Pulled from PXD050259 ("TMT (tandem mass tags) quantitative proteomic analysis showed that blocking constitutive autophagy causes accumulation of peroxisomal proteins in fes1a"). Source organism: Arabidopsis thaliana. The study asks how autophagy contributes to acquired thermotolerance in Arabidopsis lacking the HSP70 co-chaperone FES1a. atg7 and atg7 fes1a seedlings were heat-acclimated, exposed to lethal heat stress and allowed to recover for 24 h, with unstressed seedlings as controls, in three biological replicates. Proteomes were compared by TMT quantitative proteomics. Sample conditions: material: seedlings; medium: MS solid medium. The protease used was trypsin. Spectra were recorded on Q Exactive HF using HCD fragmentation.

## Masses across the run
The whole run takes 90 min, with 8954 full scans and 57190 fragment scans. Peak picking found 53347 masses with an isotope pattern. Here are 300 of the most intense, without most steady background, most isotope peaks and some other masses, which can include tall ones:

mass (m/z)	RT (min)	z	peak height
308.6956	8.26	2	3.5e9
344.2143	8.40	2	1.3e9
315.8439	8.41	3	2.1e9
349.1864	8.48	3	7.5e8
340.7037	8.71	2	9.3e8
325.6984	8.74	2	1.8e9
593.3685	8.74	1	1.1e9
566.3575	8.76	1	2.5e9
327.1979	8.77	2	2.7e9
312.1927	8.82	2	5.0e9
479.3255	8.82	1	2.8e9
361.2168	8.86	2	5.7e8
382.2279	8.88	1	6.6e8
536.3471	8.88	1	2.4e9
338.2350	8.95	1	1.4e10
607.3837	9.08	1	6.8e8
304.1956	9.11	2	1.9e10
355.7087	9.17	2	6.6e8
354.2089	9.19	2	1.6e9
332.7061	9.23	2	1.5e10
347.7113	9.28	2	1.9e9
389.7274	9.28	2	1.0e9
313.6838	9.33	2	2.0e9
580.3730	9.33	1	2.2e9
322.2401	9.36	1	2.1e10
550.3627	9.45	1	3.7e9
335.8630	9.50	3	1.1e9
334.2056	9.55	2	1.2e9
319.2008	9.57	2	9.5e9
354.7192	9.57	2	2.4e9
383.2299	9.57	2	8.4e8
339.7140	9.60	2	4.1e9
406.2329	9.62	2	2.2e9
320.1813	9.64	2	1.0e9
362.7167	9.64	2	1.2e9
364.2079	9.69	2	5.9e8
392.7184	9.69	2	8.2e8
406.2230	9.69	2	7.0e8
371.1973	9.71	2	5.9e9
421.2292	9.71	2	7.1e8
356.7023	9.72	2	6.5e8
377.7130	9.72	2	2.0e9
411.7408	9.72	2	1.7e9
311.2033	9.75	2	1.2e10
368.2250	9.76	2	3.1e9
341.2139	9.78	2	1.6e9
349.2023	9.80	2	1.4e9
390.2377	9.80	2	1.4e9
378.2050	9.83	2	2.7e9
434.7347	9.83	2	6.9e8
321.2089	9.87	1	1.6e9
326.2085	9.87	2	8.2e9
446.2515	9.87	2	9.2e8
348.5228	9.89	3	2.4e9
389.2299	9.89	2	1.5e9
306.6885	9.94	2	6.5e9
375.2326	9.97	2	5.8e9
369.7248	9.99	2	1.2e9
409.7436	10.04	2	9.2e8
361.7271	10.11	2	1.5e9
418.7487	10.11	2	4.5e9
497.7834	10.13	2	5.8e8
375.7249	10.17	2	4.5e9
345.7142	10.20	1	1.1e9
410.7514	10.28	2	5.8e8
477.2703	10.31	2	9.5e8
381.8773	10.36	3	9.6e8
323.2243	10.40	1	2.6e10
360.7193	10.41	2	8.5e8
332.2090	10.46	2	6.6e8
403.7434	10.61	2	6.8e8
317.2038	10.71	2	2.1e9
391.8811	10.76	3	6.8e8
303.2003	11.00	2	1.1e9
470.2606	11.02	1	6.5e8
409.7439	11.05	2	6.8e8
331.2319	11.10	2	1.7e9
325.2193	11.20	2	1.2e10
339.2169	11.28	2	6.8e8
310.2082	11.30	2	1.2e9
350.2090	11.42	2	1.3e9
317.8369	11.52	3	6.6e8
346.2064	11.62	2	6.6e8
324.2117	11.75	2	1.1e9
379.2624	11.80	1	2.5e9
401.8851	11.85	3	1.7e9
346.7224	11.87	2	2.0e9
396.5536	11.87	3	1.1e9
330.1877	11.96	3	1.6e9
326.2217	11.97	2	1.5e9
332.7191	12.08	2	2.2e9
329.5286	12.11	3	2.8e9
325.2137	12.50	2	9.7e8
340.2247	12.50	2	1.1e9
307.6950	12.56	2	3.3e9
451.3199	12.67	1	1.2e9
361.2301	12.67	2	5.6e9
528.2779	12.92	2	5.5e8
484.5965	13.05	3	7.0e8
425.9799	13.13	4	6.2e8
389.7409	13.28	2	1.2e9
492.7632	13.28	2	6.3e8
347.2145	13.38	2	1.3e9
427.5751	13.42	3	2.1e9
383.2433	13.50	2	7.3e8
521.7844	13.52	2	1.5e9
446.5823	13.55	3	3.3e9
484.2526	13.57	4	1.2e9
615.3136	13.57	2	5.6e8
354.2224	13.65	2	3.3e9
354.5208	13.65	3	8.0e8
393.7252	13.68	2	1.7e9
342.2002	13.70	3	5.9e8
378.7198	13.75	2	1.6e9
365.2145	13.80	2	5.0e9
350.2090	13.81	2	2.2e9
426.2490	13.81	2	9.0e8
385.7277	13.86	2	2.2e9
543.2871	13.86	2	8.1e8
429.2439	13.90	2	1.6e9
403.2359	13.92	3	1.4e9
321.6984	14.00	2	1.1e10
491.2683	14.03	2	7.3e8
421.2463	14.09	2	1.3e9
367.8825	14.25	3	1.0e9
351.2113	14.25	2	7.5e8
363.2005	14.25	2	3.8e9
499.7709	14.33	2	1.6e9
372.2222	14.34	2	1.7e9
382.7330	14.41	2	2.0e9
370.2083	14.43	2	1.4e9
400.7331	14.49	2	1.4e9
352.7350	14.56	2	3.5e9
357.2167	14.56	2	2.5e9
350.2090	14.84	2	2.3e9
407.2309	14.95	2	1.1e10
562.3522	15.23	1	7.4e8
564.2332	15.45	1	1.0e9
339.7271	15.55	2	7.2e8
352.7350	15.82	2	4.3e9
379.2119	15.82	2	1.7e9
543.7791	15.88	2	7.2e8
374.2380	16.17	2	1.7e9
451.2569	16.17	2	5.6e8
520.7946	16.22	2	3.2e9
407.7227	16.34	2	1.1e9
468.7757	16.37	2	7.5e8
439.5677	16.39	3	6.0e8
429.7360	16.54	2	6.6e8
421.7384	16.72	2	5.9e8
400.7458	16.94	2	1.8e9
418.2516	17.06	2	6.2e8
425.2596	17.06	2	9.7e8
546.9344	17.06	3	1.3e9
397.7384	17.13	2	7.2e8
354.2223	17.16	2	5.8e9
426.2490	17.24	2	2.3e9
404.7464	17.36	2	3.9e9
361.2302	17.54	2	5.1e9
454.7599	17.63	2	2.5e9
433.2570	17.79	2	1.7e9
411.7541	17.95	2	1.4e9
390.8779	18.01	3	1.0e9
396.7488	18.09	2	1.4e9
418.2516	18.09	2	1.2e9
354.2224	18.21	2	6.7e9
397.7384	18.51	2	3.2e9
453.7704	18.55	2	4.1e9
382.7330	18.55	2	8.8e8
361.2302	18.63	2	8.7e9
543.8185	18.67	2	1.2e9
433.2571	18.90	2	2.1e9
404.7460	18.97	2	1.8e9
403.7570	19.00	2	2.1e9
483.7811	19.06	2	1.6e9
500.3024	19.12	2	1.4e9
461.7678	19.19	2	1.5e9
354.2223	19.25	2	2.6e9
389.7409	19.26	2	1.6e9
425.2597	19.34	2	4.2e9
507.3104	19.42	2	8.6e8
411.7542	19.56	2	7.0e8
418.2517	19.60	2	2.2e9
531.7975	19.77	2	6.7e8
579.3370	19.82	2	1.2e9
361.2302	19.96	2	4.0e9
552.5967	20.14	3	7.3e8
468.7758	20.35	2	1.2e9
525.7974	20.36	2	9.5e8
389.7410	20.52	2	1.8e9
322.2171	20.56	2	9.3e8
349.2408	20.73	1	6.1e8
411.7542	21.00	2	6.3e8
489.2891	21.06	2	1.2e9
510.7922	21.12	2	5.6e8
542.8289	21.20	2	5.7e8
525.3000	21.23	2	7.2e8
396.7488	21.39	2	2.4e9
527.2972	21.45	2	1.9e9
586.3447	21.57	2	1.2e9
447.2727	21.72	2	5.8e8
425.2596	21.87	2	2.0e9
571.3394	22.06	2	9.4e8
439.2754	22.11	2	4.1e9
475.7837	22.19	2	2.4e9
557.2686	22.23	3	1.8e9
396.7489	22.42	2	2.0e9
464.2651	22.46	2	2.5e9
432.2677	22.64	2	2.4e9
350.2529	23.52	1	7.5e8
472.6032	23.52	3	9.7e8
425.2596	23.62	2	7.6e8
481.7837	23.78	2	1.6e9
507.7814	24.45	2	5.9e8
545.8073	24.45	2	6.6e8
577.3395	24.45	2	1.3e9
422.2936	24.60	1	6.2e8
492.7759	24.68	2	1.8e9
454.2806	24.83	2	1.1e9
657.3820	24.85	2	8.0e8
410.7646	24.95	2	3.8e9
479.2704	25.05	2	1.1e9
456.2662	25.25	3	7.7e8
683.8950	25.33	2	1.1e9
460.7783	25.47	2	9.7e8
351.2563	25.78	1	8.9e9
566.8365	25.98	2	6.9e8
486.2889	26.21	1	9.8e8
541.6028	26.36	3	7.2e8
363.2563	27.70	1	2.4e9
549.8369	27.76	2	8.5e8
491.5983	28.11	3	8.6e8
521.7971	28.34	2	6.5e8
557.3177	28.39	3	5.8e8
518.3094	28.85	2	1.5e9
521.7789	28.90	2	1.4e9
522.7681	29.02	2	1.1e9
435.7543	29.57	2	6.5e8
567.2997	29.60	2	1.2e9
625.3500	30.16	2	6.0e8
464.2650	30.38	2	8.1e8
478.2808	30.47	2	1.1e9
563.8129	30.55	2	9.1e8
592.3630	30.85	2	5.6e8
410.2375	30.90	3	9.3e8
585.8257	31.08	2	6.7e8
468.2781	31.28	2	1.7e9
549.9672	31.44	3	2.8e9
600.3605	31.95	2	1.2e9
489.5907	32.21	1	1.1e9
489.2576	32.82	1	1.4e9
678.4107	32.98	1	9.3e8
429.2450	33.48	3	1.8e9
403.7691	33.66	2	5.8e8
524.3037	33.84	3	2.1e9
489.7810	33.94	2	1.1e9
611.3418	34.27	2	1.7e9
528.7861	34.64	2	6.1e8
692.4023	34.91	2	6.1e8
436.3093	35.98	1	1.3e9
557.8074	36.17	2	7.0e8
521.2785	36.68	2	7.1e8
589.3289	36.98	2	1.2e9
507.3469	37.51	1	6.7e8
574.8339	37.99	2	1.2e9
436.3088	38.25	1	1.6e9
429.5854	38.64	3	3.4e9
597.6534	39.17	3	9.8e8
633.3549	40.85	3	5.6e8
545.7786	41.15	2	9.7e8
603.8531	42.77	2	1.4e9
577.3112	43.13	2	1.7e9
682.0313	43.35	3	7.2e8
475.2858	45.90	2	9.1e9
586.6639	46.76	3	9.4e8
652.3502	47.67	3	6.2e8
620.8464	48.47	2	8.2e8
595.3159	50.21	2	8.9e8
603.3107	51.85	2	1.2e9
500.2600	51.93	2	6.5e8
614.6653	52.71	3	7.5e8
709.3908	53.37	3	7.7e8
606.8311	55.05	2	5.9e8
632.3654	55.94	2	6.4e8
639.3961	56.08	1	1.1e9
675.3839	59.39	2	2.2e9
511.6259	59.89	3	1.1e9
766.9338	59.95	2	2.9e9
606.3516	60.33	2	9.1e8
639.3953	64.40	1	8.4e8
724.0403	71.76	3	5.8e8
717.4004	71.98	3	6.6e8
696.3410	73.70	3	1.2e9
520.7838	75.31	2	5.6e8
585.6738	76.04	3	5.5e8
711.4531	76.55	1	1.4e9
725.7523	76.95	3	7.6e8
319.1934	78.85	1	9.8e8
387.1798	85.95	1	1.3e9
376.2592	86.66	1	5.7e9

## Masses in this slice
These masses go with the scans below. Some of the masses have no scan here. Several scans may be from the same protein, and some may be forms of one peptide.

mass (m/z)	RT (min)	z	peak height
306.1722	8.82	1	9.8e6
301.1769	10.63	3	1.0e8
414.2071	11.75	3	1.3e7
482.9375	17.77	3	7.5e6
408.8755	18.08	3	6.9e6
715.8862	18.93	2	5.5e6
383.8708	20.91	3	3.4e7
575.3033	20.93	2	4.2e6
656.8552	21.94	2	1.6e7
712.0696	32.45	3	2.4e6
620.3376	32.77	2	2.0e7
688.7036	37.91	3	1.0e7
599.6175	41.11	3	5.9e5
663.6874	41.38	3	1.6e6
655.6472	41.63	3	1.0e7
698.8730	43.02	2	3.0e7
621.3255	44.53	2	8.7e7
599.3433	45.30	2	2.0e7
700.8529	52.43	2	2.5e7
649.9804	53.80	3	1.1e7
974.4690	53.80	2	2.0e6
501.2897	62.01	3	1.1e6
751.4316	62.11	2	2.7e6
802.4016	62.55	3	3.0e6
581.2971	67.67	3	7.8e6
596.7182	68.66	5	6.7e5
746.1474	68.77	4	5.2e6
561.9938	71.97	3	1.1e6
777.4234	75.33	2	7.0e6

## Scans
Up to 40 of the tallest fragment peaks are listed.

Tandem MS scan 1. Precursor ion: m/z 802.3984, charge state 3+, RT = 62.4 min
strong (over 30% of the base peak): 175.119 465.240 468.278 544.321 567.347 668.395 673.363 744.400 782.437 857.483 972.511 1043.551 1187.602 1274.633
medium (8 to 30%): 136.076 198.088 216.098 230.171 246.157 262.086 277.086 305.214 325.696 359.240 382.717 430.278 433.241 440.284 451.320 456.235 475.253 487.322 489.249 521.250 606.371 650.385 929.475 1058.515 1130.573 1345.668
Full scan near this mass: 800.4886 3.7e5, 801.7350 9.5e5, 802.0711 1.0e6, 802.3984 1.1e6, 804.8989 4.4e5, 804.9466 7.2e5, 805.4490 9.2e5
Matched peaks:
567.347,b2
782.437,b4
468.278,b1
744.400,y7
668.395,b3
972.511,y9
857.483,y8
175.119,y1
1274.633,y13
544.321,y5
1187.602,y12
673.363,y6
1043.551,y10
136.076,imm(Y)
1130.573,y11
277.086,int M[Oxidation]E
246.157,y2
650.385,b3-H2O
198.088,int TN-H2O
1345.668,y14
305.214,tag ion
929.475,b5
262.086,int NM[Oxidation]
359.240,y3
1058.515,b6
216.098,int TN
440.284,a1
430.278,y4
Suggested sequence: [TMTpro]-YVTNM[Oxidation]EASGSADLAENALAR isolated at M+2
How sure: 99%

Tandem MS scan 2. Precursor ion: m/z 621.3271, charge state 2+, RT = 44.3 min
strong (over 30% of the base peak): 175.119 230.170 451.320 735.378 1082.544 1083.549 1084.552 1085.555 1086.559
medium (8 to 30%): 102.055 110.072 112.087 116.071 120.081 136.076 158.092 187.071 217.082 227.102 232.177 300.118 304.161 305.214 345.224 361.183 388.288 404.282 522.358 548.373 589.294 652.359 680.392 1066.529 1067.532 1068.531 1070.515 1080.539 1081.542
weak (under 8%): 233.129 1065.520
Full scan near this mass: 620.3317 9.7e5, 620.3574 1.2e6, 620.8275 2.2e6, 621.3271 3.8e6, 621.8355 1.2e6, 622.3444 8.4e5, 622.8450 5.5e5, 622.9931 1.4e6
Matched peaks:
175.119,y1
735.378,y6
305.214,tag ion
158.092,y1-NH3
345.224,y3
102.055,imm(E)
1067.532,b7
112.087,imm(R-NH3)
120.081,imm(F)
Suggested sequence: [TMTpro]-SDNFEGLR
How sure: 90%

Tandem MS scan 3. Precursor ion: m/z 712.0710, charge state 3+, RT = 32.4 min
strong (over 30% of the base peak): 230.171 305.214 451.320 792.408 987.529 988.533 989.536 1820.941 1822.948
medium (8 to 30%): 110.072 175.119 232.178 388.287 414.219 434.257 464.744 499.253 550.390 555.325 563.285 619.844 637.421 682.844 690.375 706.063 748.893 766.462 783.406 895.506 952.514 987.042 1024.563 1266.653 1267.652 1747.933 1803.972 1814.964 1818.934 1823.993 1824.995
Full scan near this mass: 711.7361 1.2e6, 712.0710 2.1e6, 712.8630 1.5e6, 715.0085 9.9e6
Matched peaks:
451.320,y1
305.214,tag ion
792.408,b8²⁺
434.257,b1
637.421,y3
550.390,y2
766.462,y4
619.844,b5²⁺
748.893,b7²⁺
895.506,y5
555.325,b4²⁺
706.063,parent-NH3³⁺
783.406,b8-H2O²⁺
Suggested sequence: [TMTpro]-EK[TMTpro]NEEEESVK[TMTpro] isolated at M+1
How sure: 99%

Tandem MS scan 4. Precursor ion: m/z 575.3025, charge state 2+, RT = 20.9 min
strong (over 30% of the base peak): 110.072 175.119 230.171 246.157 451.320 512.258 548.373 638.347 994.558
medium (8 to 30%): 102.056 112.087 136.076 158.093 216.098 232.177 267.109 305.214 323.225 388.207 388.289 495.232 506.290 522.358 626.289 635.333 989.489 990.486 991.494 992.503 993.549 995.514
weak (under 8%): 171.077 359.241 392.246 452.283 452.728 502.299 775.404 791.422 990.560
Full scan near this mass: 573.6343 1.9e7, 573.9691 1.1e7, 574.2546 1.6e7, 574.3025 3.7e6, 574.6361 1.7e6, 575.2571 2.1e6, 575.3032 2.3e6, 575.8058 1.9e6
Matched peaks:
512.258,y4
175.119,y1
246.157,y2
638.347,b3
110.072,imm(H)
305.214,tag ion
158.093,y1-NH3
267.109,int HE
495.232,y4-NH3
102.056,imm(E)
112.087,imm(R-NH3)
388.207,b4²⁺
452.283,b1
775.404,b4
452.728,b5²⁺
Suggested sequence: [TMTpro]-FADHEAR
How sure: 98%

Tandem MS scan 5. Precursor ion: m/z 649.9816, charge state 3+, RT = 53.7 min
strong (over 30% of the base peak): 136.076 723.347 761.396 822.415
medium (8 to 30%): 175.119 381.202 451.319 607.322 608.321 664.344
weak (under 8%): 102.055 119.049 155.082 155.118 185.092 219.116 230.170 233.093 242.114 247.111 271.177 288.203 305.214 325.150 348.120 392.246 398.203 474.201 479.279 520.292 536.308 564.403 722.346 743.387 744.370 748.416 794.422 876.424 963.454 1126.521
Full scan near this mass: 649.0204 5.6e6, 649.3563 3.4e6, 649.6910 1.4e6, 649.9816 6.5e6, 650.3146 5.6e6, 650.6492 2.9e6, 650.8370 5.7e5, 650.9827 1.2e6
Matched peaks:
723.347,b4
761.396,y7
136.076,imm(Y)
822.415,b5
664.344,y6
175.119,y1
608.321,b3
381.202,y7²⁺
607.322,y5
392.246,b1
963.454,y9
794.422,a5
479.279,b2
305.214,tag ion
744.370,y7-NH3
155.082,int PG
102.055,imm(E)
1126.521,y10
876.424,y8
743.387,y7-H2O
520.292,y4
233.093,int TM
242.114,int PGS
271.177,y2-NH3
288.203,y2
474.201,int PGSTM
Suggested sequence: [TMTpro]-SSEDVYSDPGSTMLR
How sure: 99%

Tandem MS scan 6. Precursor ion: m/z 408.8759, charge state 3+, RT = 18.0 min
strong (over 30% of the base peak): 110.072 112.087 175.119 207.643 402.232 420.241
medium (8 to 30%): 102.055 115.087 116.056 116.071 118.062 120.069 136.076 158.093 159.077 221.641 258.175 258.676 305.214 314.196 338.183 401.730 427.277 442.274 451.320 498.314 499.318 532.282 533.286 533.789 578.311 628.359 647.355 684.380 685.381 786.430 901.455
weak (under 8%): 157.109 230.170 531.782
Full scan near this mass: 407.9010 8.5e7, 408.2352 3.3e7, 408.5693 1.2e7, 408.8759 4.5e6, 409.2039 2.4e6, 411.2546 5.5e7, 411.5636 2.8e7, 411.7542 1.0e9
Matched peaks:
175.119,y1
110.072,imm(H)
112.087,imm(R-NH3)
305.214,tag ion
102.055,imm(E)
158.093,y1-NH3
221.641,b1²⁺
338.183,y2
442.274,b1
136.076,imm(Y)
157.109,y1-H2O
Suggested sequence: [TMTpro]-HANMEYR
How sure: 90%

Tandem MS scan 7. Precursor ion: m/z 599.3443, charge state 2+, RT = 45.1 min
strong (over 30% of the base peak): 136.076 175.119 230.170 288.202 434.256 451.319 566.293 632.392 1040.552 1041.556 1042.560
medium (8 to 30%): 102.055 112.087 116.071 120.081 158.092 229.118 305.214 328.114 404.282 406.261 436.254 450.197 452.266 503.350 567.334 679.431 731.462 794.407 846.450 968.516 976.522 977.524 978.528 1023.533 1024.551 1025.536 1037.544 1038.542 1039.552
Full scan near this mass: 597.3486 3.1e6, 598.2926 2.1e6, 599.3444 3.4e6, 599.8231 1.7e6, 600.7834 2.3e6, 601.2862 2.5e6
Matched peaks:
175.119,y1
136.076,imm(Y)
632.392,b3
566.293,y4
305.214,tag ion
404.282,b1
731.462,b4
503.350,b2
102.055,imm(E)
158.092,y1-NH3
112.087,imm(R-NH3)
450.197,y3-NH3
794.407,y6
Suggested sequence: [TMTpro]-VVEVYER
How sure: 98%

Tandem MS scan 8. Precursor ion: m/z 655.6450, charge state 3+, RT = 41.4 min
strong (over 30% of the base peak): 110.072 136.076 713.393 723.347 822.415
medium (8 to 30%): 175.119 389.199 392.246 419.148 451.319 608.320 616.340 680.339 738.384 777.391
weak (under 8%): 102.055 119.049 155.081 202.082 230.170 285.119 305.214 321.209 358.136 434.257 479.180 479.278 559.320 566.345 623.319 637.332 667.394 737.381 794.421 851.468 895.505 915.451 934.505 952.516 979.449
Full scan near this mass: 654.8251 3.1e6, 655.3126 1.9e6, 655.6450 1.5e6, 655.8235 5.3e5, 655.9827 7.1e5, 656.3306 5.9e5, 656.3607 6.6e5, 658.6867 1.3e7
Matched peaks:
723.347,b4
136.076,imm(Y)
713.393,y7-CH4SO
822.415,b5
777.391,y7
389.199,y7²⁺
680.339,y6
616.340,y6-CH4SO
175.119,y1
608.320,b3
392.246,b1
305.214,tag ion
794.421,a5
915.451,y9-CH4SO
102.055,imm(E)
623.319,y5
155.081,int PG
479.278,b2
979.449,y9
559.320,y5-CH4SO
Suggested sequence: [TMTpro]-SSEDVYSDPGSTM[Oxidation]LR isolated at M+1
How sure: 99%

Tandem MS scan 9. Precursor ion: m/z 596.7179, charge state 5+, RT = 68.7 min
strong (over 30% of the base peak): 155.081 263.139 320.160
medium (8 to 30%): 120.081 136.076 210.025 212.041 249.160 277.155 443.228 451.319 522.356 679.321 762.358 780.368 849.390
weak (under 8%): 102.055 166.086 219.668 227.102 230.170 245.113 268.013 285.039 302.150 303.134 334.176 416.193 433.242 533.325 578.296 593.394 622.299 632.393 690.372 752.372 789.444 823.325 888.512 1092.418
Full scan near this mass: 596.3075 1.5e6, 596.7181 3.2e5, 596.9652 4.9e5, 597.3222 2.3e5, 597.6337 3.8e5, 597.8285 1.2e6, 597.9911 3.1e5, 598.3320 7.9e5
Matched peaks:
136.076,imm(Y)
451.319,y1
632.393,b3
102.055,imm(E)
533.325,b2
Suggested sequence: [TMTpro]-DIVYM[Oxidation]QSAEPLAGEEPEVLHK[TMTpro]
How sure: 60%

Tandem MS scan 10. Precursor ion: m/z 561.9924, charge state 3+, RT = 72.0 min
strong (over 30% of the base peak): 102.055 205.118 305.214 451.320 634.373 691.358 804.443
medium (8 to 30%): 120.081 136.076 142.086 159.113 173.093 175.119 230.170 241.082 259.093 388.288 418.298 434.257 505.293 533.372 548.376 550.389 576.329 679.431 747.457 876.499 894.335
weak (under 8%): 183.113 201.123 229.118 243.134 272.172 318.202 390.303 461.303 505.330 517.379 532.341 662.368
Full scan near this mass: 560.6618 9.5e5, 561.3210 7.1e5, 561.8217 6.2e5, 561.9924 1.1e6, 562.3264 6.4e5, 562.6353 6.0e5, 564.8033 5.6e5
Matched peaks:
451.320,y1
634.373,b3
102.055,imm(E)
305.214,tag ion
747.457,b4
550.389,y2
876.499,b5
418.298,b1
679.431,y3
505.330,b2
390.303,a1
Suggested sequence: [TMTpro]-ISELEEEVK[TMTpro]
How sure: 99%

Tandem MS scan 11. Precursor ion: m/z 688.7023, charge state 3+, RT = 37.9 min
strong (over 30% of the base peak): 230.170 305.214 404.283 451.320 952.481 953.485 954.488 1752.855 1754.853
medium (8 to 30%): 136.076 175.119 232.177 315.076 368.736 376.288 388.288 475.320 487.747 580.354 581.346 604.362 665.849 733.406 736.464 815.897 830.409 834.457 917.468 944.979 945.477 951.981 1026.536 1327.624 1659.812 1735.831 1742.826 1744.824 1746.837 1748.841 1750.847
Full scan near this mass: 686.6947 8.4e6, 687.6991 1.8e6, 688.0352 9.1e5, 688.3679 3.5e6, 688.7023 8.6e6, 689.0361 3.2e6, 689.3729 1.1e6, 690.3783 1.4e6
Matched peaks:
404.283,b1
305.214,tag ion
451.320,y1
368.736,y3²⁺
733.406,b4
376.288,a1
604.362,b3
830.409,y11²⁺
475.320,b2
834.457,b5
736.464,y3
136.076,imm(Y)
1659.812,y11
1327.624,b9
665.849,y8²⁺
Suggested sequence: [TMTpro]-VAEETSQYDREK[TMTpro] isolated at M+1
How sure: 99%

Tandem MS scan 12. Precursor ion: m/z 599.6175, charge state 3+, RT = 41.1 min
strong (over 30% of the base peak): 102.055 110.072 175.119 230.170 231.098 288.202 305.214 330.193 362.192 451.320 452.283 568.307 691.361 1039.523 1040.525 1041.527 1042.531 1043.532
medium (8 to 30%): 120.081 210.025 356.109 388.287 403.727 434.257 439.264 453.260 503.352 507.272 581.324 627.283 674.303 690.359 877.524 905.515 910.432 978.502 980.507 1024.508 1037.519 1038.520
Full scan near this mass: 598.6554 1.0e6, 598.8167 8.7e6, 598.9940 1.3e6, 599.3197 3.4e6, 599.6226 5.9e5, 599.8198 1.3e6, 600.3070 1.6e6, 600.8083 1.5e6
Matched peaks:
175.119,y1
305.214,tag ion
452.283,b1
102.055,imm(E)
674.303,y5
581.324,b2
120.081,imm(F)
Suggested sequence: [TMTpro]-FENEEAVC[Carbamidomethyl]NPQR
How sure: 90%

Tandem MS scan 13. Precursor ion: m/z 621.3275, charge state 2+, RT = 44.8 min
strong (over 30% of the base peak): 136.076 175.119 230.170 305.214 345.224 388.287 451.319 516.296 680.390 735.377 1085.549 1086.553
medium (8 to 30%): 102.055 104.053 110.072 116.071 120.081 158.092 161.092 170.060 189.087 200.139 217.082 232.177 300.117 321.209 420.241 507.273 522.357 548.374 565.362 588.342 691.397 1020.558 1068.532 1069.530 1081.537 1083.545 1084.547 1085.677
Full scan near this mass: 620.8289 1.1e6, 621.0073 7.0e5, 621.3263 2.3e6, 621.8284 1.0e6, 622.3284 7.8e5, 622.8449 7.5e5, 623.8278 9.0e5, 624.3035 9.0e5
Same precursor as scan 2. Shared peaks include that scan's y1, y3 and y6.
Matched peaks:
175.119,y1
305.214,tag ion
735.377,y6
345.224,y3
102.055,imm(E)
120.081,imm(F)
158.092,y1-NH3
507.273,b2
Suggested sequence: [TMTpro]-SDNFEGLR
How sure: 90%

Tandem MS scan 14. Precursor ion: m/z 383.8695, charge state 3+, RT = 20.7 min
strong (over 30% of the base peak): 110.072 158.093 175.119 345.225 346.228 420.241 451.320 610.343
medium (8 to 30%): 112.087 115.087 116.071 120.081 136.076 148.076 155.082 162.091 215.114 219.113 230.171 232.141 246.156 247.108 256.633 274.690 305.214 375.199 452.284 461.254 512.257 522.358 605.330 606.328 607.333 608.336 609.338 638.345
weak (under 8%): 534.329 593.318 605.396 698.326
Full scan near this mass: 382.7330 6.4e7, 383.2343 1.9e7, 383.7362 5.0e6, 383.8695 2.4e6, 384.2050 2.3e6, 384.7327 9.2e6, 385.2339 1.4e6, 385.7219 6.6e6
Same neutral mass as scan 4, in a different charge state and at about the same time. The peaks in common include scan 4's b1, b3, y1, y2 and y4.
Matched peaks:
175.119,y1
110.072,imm(H)
158.093,y1-NH3
305.214,tag ion
246.156,y2
120.081,imm(F)
375.199,y3
512.257,y4
452.284,b1
112.087,imm(R-NH3)
638.345,b3
256.633,y4²⁺
698.326,y6
Suggested sequence: [TMTpro]-FADHEAR
How sure: 99%

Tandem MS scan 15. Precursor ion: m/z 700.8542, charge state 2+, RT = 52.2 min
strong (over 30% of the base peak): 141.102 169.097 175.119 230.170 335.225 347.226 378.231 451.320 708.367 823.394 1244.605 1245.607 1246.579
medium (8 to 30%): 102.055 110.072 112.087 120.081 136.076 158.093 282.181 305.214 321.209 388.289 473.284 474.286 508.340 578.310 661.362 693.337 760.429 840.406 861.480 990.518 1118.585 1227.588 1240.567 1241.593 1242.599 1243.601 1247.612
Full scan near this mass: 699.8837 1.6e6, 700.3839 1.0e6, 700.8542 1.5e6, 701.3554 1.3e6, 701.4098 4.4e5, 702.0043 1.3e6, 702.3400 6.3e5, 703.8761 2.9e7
Matched peaks:
175.119,y1
708.367,y6
823.394,y7
693.337,b4
305.214,tag ion
120.081,imm(F)
840.406,b5
158.093,y1-NH3
112.087,imm(R-NH3)
578.310,b3
Suggested sequence: [TMTpro]-SADDFLASDR
How sure: 90%

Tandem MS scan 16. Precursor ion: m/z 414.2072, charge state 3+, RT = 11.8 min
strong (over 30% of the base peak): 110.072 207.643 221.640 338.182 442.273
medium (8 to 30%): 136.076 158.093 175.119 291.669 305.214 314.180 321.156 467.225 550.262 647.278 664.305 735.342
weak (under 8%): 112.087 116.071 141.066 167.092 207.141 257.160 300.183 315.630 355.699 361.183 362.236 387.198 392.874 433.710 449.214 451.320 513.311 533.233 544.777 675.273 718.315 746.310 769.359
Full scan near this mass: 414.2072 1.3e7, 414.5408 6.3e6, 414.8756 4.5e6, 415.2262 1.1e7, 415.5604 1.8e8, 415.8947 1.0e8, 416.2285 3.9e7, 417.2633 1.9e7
Relative to scan 6, this peptide measures about 15.99 Da heavier. Recurring here: scan 6's b1, b1²⁺, y1 and y2.
Matched peaks:
221.640,b1²⁺
110.072,imm(H)
442.273,b1
338.182,y2
175.119,y1
305.214,tag ion
664.305,y5-CH4SO
735.342,y6-CH4SO
550.262,y4-CH4SO
314.180,b3²⁺
136.076,imm(Y)
158.093,y1-NH3
467.225,y3
321.156,y2-NH3
257.160,b2²⁺
449.214,y3-H2O
112.087,imm(R-NH3)
513.311,b2
392.874,parent-CH4SO³⁺
Suggested sequence: [TMTpro]-HANM[Oxidation]EYR
How sure: 99%

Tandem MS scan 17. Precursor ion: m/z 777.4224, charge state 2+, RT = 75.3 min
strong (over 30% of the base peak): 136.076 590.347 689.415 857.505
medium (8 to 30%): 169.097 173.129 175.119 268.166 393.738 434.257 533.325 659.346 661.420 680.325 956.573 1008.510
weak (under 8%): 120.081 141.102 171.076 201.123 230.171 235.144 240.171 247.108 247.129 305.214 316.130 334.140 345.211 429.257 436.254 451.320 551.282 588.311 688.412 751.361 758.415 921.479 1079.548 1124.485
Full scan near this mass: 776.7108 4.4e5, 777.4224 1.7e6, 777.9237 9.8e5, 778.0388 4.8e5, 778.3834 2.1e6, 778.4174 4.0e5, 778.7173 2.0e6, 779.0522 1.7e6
Matched peaks:
689.415,b4
136.076,imm(Y)
857.505,b6
590.347,b3
169.097,int PA
956.573,b7
661.420,a4
268.166,int VPA
434.257,b1
173.129,int SL-CO
533.325,b2
201.123,int SL
247.129,y2
141.102,int PA-CO
305.214,tag ion
Suggested sequence: [TMTpro]-EVGVPAVYTSLD
How sure: 99%

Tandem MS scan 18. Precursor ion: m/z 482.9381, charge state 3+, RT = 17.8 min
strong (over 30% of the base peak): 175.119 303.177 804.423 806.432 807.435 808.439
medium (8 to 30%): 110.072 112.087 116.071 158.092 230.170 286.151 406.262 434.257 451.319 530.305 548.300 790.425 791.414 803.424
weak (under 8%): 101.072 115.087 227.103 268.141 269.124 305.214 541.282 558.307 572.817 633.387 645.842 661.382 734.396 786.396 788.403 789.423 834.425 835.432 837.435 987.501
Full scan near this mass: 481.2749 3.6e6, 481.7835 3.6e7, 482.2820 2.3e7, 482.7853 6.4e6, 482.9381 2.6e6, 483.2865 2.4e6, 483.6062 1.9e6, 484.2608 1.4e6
Matched peaks:
175.119,y1
303.177,y2
158.092,y1-NH3
112.087,imm(R-NH3)
286.151,y2-NH3
305.214,tag ion
572.817,b8²⁺
101.072,imm(Q)
Suggested sequence: [TMTpro]-GRTEIAPDQR
How sure: 60%

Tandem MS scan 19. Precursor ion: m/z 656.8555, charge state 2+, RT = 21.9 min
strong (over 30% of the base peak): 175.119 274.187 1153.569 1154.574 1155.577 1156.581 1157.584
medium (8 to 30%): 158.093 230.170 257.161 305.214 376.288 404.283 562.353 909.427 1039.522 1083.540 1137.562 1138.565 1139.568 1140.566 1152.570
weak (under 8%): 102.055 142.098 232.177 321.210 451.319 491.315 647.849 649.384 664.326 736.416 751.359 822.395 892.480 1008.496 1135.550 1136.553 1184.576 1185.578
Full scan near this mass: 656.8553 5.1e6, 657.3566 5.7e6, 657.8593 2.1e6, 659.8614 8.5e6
Matched peaks:
274.187,y2
175.119,y1
909.427,y9
404.283,b1
305.214,tag ion
1039.522,b8
376.288,a1
158.093,y1-NH3
257.161,y2-NH3
562.353,b3
491.315,b2
649.384,b4
647.849,parent-H2O²⁺
822.395,y8
736.416,b5
751.359,y7
102.055,imm(E)
664.326,y6
Suggested sequence: [TMTpro]-VSASSSSEVR
How sure: 99%

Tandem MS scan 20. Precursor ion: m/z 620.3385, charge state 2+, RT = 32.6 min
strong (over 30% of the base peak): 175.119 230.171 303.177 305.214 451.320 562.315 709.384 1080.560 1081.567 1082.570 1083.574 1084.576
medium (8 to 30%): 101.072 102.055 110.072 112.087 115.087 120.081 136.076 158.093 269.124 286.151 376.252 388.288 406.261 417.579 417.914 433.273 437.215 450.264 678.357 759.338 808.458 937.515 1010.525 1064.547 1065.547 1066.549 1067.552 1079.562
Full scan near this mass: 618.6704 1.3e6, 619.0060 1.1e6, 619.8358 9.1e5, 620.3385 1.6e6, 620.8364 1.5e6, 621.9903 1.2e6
Matched peaks:
175.119,y1
303.177,y2
305.214,tag ion
709.384,b3
562.315,b2
286.151,y2-NH3
120.081,imm(F)
678.357,y5
158.093,y1-NH3
112.087,imm(R-NH3)
433.273,b1
102.055,imm(E)
1066.549,b6 13C
808.458,b4
1065.547,b6
101.072,imm(Q)
Suggested sequence: [TMTpro]-QEFVEQR
How sure: 99%

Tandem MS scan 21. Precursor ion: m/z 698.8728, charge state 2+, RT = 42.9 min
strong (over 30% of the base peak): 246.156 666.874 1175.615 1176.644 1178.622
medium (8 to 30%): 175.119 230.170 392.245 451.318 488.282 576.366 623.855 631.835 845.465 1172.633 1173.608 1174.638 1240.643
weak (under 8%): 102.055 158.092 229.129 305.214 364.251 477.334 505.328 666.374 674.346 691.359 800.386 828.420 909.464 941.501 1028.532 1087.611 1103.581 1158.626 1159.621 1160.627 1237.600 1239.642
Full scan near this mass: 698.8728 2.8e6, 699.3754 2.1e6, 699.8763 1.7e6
Matched peaks:
666.874,parent-CH4SO²⁺
246.156,y2
175.119,y1
488.282,y4
576.366,b3
845.465,b6-CH4SO
392.245,b1
305.214,tag ion
158.092,y1-NH3
674.346,y6
229.129,y2-NH3
828.420,y8-CH4SO
477.334,a2
505.328,b2
909.464,b6
102.055,imm(E)
1160.627,b9-CH4SO 13C2
1158.626,b9-CH4SO
1159.621,b9-CH4SO 13C
941.501,y9-CH4SO
364.251,a1
Suggested sequence: [TMTpro]-SLAM[Oxidation]GELEAR
How sure: 99%

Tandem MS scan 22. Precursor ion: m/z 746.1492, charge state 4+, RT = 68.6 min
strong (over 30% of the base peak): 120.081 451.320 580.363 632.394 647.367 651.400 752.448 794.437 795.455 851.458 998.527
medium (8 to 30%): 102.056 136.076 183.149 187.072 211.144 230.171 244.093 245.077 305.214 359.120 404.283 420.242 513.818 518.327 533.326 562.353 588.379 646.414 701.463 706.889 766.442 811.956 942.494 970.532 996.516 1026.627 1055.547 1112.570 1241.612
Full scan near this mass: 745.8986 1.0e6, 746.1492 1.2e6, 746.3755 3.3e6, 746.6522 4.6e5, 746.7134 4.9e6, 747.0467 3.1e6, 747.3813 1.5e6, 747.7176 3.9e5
Matched peaks:
451.320,y1
632.394,b3
795.455,b4
136.076,imm(Y)
588.379,y2
533.326,b2
1026.627,y6
420.242,b1
102.056,imm(E)
305.214,tag ion
701.463,y3
513.818,y6²⁺
811.956,y12²⁺
942.494,b5
706.889,y10²⁺
Suggested sequence: [TMTpro]-DIVYM[Oxidation]QSAEPLAGEEPEVLHK[TMTpro] isolated at M+2
How sure: 98%

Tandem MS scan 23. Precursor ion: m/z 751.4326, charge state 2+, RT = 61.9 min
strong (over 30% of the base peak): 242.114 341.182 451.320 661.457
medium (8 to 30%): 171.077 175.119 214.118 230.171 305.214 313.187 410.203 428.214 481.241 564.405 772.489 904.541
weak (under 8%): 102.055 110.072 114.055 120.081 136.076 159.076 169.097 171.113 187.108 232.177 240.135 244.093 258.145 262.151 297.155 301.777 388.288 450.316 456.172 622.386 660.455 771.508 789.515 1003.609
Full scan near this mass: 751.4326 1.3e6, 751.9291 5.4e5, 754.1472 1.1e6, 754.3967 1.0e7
Matched peaks:
242.114,b3
661.457,y3
451.320,y1
341.182,b4
410.203,b5-H2O
171.077,b2
481.241,b6-H2O
214.118,a3
772.489,y4-NH3
305.214,tag ion
904.541,y5
564.405,y2
313.187,a4
428.214,b5
240.135,int AVS-H2O
159.076,int SA
789.515,y4
258.145,int AVS
771.508,y4-H2O
1003.609,y6
244.093,int DQ
187.108,int VS
171.113,int AV
169.097,int VS-H2O
114.055,b1
Suggested sequence: [Acetyl]-AGAVSAVDQPLK[TMTpro]
How sure: 99%

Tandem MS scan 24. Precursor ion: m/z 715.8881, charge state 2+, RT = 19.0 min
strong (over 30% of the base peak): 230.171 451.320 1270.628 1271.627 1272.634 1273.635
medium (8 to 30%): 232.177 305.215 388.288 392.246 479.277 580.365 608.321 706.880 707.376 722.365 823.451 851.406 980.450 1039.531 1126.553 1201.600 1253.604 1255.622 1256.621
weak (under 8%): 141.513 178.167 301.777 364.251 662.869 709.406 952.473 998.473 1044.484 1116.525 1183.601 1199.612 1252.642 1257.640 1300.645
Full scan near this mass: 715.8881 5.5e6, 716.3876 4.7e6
Matched peaks:
451.320,y1
851.406,b5
392.246,b1
980.450,b6
305.215,tag ion
608.321,b3
580.365,y2
722.365,b4
1039.531,y6
823.451,y4
707.376,parent-NH3²⁺
479.277,b2
706.880,parent-H2O²⁺
709.406,y3
364.251,a1
Suggested sequence: [TMTpro]-SSENEEK[TMTpro]
How sure: 95%

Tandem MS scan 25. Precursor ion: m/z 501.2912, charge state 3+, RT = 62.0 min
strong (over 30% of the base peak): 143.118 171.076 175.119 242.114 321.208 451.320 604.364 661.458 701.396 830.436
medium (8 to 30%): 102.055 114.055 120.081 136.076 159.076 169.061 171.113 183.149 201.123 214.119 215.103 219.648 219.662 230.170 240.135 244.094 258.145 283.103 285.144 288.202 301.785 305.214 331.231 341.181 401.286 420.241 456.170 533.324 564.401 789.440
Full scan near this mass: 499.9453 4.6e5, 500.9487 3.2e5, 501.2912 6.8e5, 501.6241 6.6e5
The same neutral mass as scan 23, in a different charge state and at about the same time. Recurring here: that scan's b1, b2, b3, b4, y1, y2 and y3.
Matched peaks:
451.320,y1
171.076,b2
242.114,b3
661.458,y3
305.214,tag ion
214.119,a3
114.055,b1
564.401,y2
341.181,b4
240.135,int AVS-H2O
331.231,y3²⁺
258.145,int AVS
Suggested sequence: [Acetyl]-AGAVSAVDQPLK[TMTpro]
How sure: 99%

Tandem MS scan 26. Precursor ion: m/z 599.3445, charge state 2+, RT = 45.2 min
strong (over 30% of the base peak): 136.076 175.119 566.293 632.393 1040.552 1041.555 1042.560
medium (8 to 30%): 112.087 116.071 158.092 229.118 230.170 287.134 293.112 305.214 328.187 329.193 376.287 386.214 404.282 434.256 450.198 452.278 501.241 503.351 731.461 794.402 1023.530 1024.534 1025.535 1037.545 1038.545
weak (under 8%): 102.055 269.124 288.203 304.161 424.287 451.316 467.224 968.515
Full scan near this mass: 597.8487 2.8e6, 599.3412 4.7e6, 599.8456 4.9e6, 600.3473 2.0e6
Same precursor as scan 7 and at about the same time. Recurring here: scan 7's b1, b2, b3, b4, y1, y4 and y6.
Matched peaks:
175.119,y1
632.393,b3
136.076,imm(Y)
566.293,y4
404.282,b1
731.461,b4
305.214,tag ion
158.092,y1-NH3
503.351,b2
287.134,y2-NH3
794.402,y6
112.087,imm(R-NH3)
450.198,y3-NH3
376.287,a1
229.118,int VE
328.187,int VEV
293.112,int YE
102.055,imm(E)
467.224,y3
304.161,y2
Suggested sequence: [TMTpro]-VVEVYER
How sure: 99%

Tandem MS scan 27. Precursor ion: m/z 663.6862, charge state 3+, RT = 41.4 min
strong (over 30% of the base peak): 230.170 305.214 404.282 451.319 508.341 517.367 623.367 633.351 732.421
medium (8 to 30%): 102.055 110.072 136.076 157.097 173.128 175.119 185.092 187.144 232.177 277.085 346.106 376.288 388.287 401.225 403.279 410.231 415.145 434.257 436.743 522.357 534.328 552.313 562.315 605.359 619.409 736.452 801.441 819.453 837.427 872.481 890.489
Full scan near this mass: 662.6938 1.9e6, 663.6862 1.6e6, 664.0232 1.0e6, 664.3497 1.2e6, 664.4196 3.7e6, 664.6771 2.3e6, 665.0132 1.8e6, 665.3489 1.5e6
Matched peaks:
623.367,y3
451.319,y1
633.351,b3
732.421,b4
305.214,tag ion
508.341,y2
562.315,b2
819.453,b5
277.085,int M[Oxidation]E
890.489,b6
434.257,b1
801.441,b5-H2O
102.055,imm(E)
736.452,y4
605.359,a3
872.481,b6-H2O
Suggested sequence: [TMTpro]-EQAVSAM[Oxidation]ESIN[Deamidated]GK[TMTpro]
How sure: 99%

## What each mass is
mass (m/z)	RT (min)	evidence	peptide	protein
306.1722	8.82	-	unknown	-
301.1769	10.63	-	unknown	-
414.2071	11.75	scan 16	[TMTpro]-HANM[Oxidation]EYR	PRP39-1
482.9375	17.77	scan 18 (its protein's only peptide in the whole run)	[TMTpro]-GRTEIAPDQR (uncertain)	Similarity to transcription regulator (Q9FK48), if the peptide is right (rests on one peptide)
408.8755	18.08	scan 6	[TMTpro]-HANMEYR	PRP39-1
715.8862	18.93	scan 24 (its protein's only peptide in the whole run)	[TMTpro]-SSENEEK[TMTpro]	HSP17.4A (rests on one peptide)
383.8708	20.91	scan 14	[TMTpro]-FADHEAR	PRP39-1
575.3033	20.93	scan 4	[TMTpro]-FADHEAR	PRP39-1
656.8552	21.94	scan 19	[TMTpro]-VSASSSSEVR	DRT102
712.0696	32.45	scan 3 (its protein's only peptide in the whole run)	[TMTpro]-EK[TMTpro]NEEEESVK[TMTpro] isolated at M+1	BRN1 (rests on one peptide)
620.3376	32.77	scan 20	[TMTpro]-QEFVEQR	SNX2A (or a close relative)
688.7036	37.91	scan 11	[TMTpro]-VAEETSQYDREK[TMTpro] isolated at M+1	SNX2A
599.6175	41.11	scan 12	[TMTpro]-FENEEAVC[Carbamidomethyl]NPQR	SNX2A
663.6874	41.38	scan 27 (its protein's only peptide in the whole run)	[TMTpro]-EQAVSAM[Oxidation]ESIN[Deamidated]GK[TMTpro]	BRN1 (rests on one peptide)
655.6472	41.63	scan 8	[TMTpro]-SSEDVYSDPGSTM[Oxidation]LR isolated at M+1	GEP
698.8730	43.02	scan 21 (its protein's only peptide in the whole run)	[TMTpro]-SLAM[Oxidation]GELEAR	Clp R domain-containing protein (A0A178UW23) (rests on one peptide)
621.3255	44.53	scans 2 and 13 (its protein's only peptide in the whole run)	[TMTpro]-SDNFEGLR	TOM40-1 (rests on one peptide)
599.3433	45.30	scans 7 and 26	[TMTpro]-VVEVYER	PRP39-1
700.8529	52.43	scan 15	[TMTpro]-SADDFLASDR	PRP39-1
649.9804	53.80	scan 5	[TMTpro]-SSEDVYSDPGSTMLR	GEP
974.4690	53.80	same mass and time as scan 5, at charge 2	[TMTpro]-SSEDVYSDPGSTMLR	GEP
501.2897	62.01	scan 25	[Acetyl]-AGAVSAVDQPLK[TMTpro]	DRT102
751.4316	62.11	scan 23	[Acetyl]-AGAVSAVDQPLK[TMTpro]	DRT102
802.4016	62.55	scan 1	[TMTpro]-YVTNM[Oxidation]EASGSADLAENALAR isolated at M+2	PRP39-1
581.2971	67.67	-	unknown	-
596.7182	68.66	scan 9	[TMTpro]-DIVYM[Oxidation]QSAEPLAGEEPEVLHK[TMTpro] (uncertain)	GEP, if the peptide is right
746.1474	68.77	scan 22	[TMTpro]-DIVYM[Oxidation]QSAEPLAGEEPEVLHK[TMTpro] isolated at M+2	GEP
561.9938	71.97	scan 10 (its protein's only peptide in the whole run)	[TMTpro]-ISELEEEVK[TMTpro]	hypothetical protein (A0A7G2DYM2) (rests on one peptide)
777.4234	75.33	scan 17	[TMTpro]-EVGVPAVYTSLD	GEP

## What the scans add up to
- Scans 1, 4, 6, 7, 14, 15, 16 and 26: 5 peptides of Pre-mRNA-processing factor 39-1 (PRP39-1, Q93ZR3). These scans cover residues 142-148, 155-161, 401-420, 471-477 and 629-638 of its 768 residues.
- Scans 3 and 27: 2 peptides of RNA-binding protein BRN1 (BRN1, Q8LFS6). These scans cover residues 10-19 and 157-169 of its 441 residues.
- Scans 5, 8, 17 and 22: 3 peptides of Probable glutamyl endopeptidase, chloroplastic (GEP, Q8VZF3). These scans cover residues 341-352, 446-466 and 515-529 of its 960 residues. Scan 9 may belong here too.
- Scans 11, 12 and 20: 3 peptides of Sorting nexin 2A (SNX2A, Q8L5Z7). These scans cover residues 238-244, 401-412 and 573-584 of its 587 residues. 1 of the peptides could also come from a close relative.
- Scans 19, 23 and 25: 2 peptides of DNA damage-repair/toleration protein DRT102 (DRT102, Q05212). These scans cover residues 2-13 and 59-68 of its 310 residues.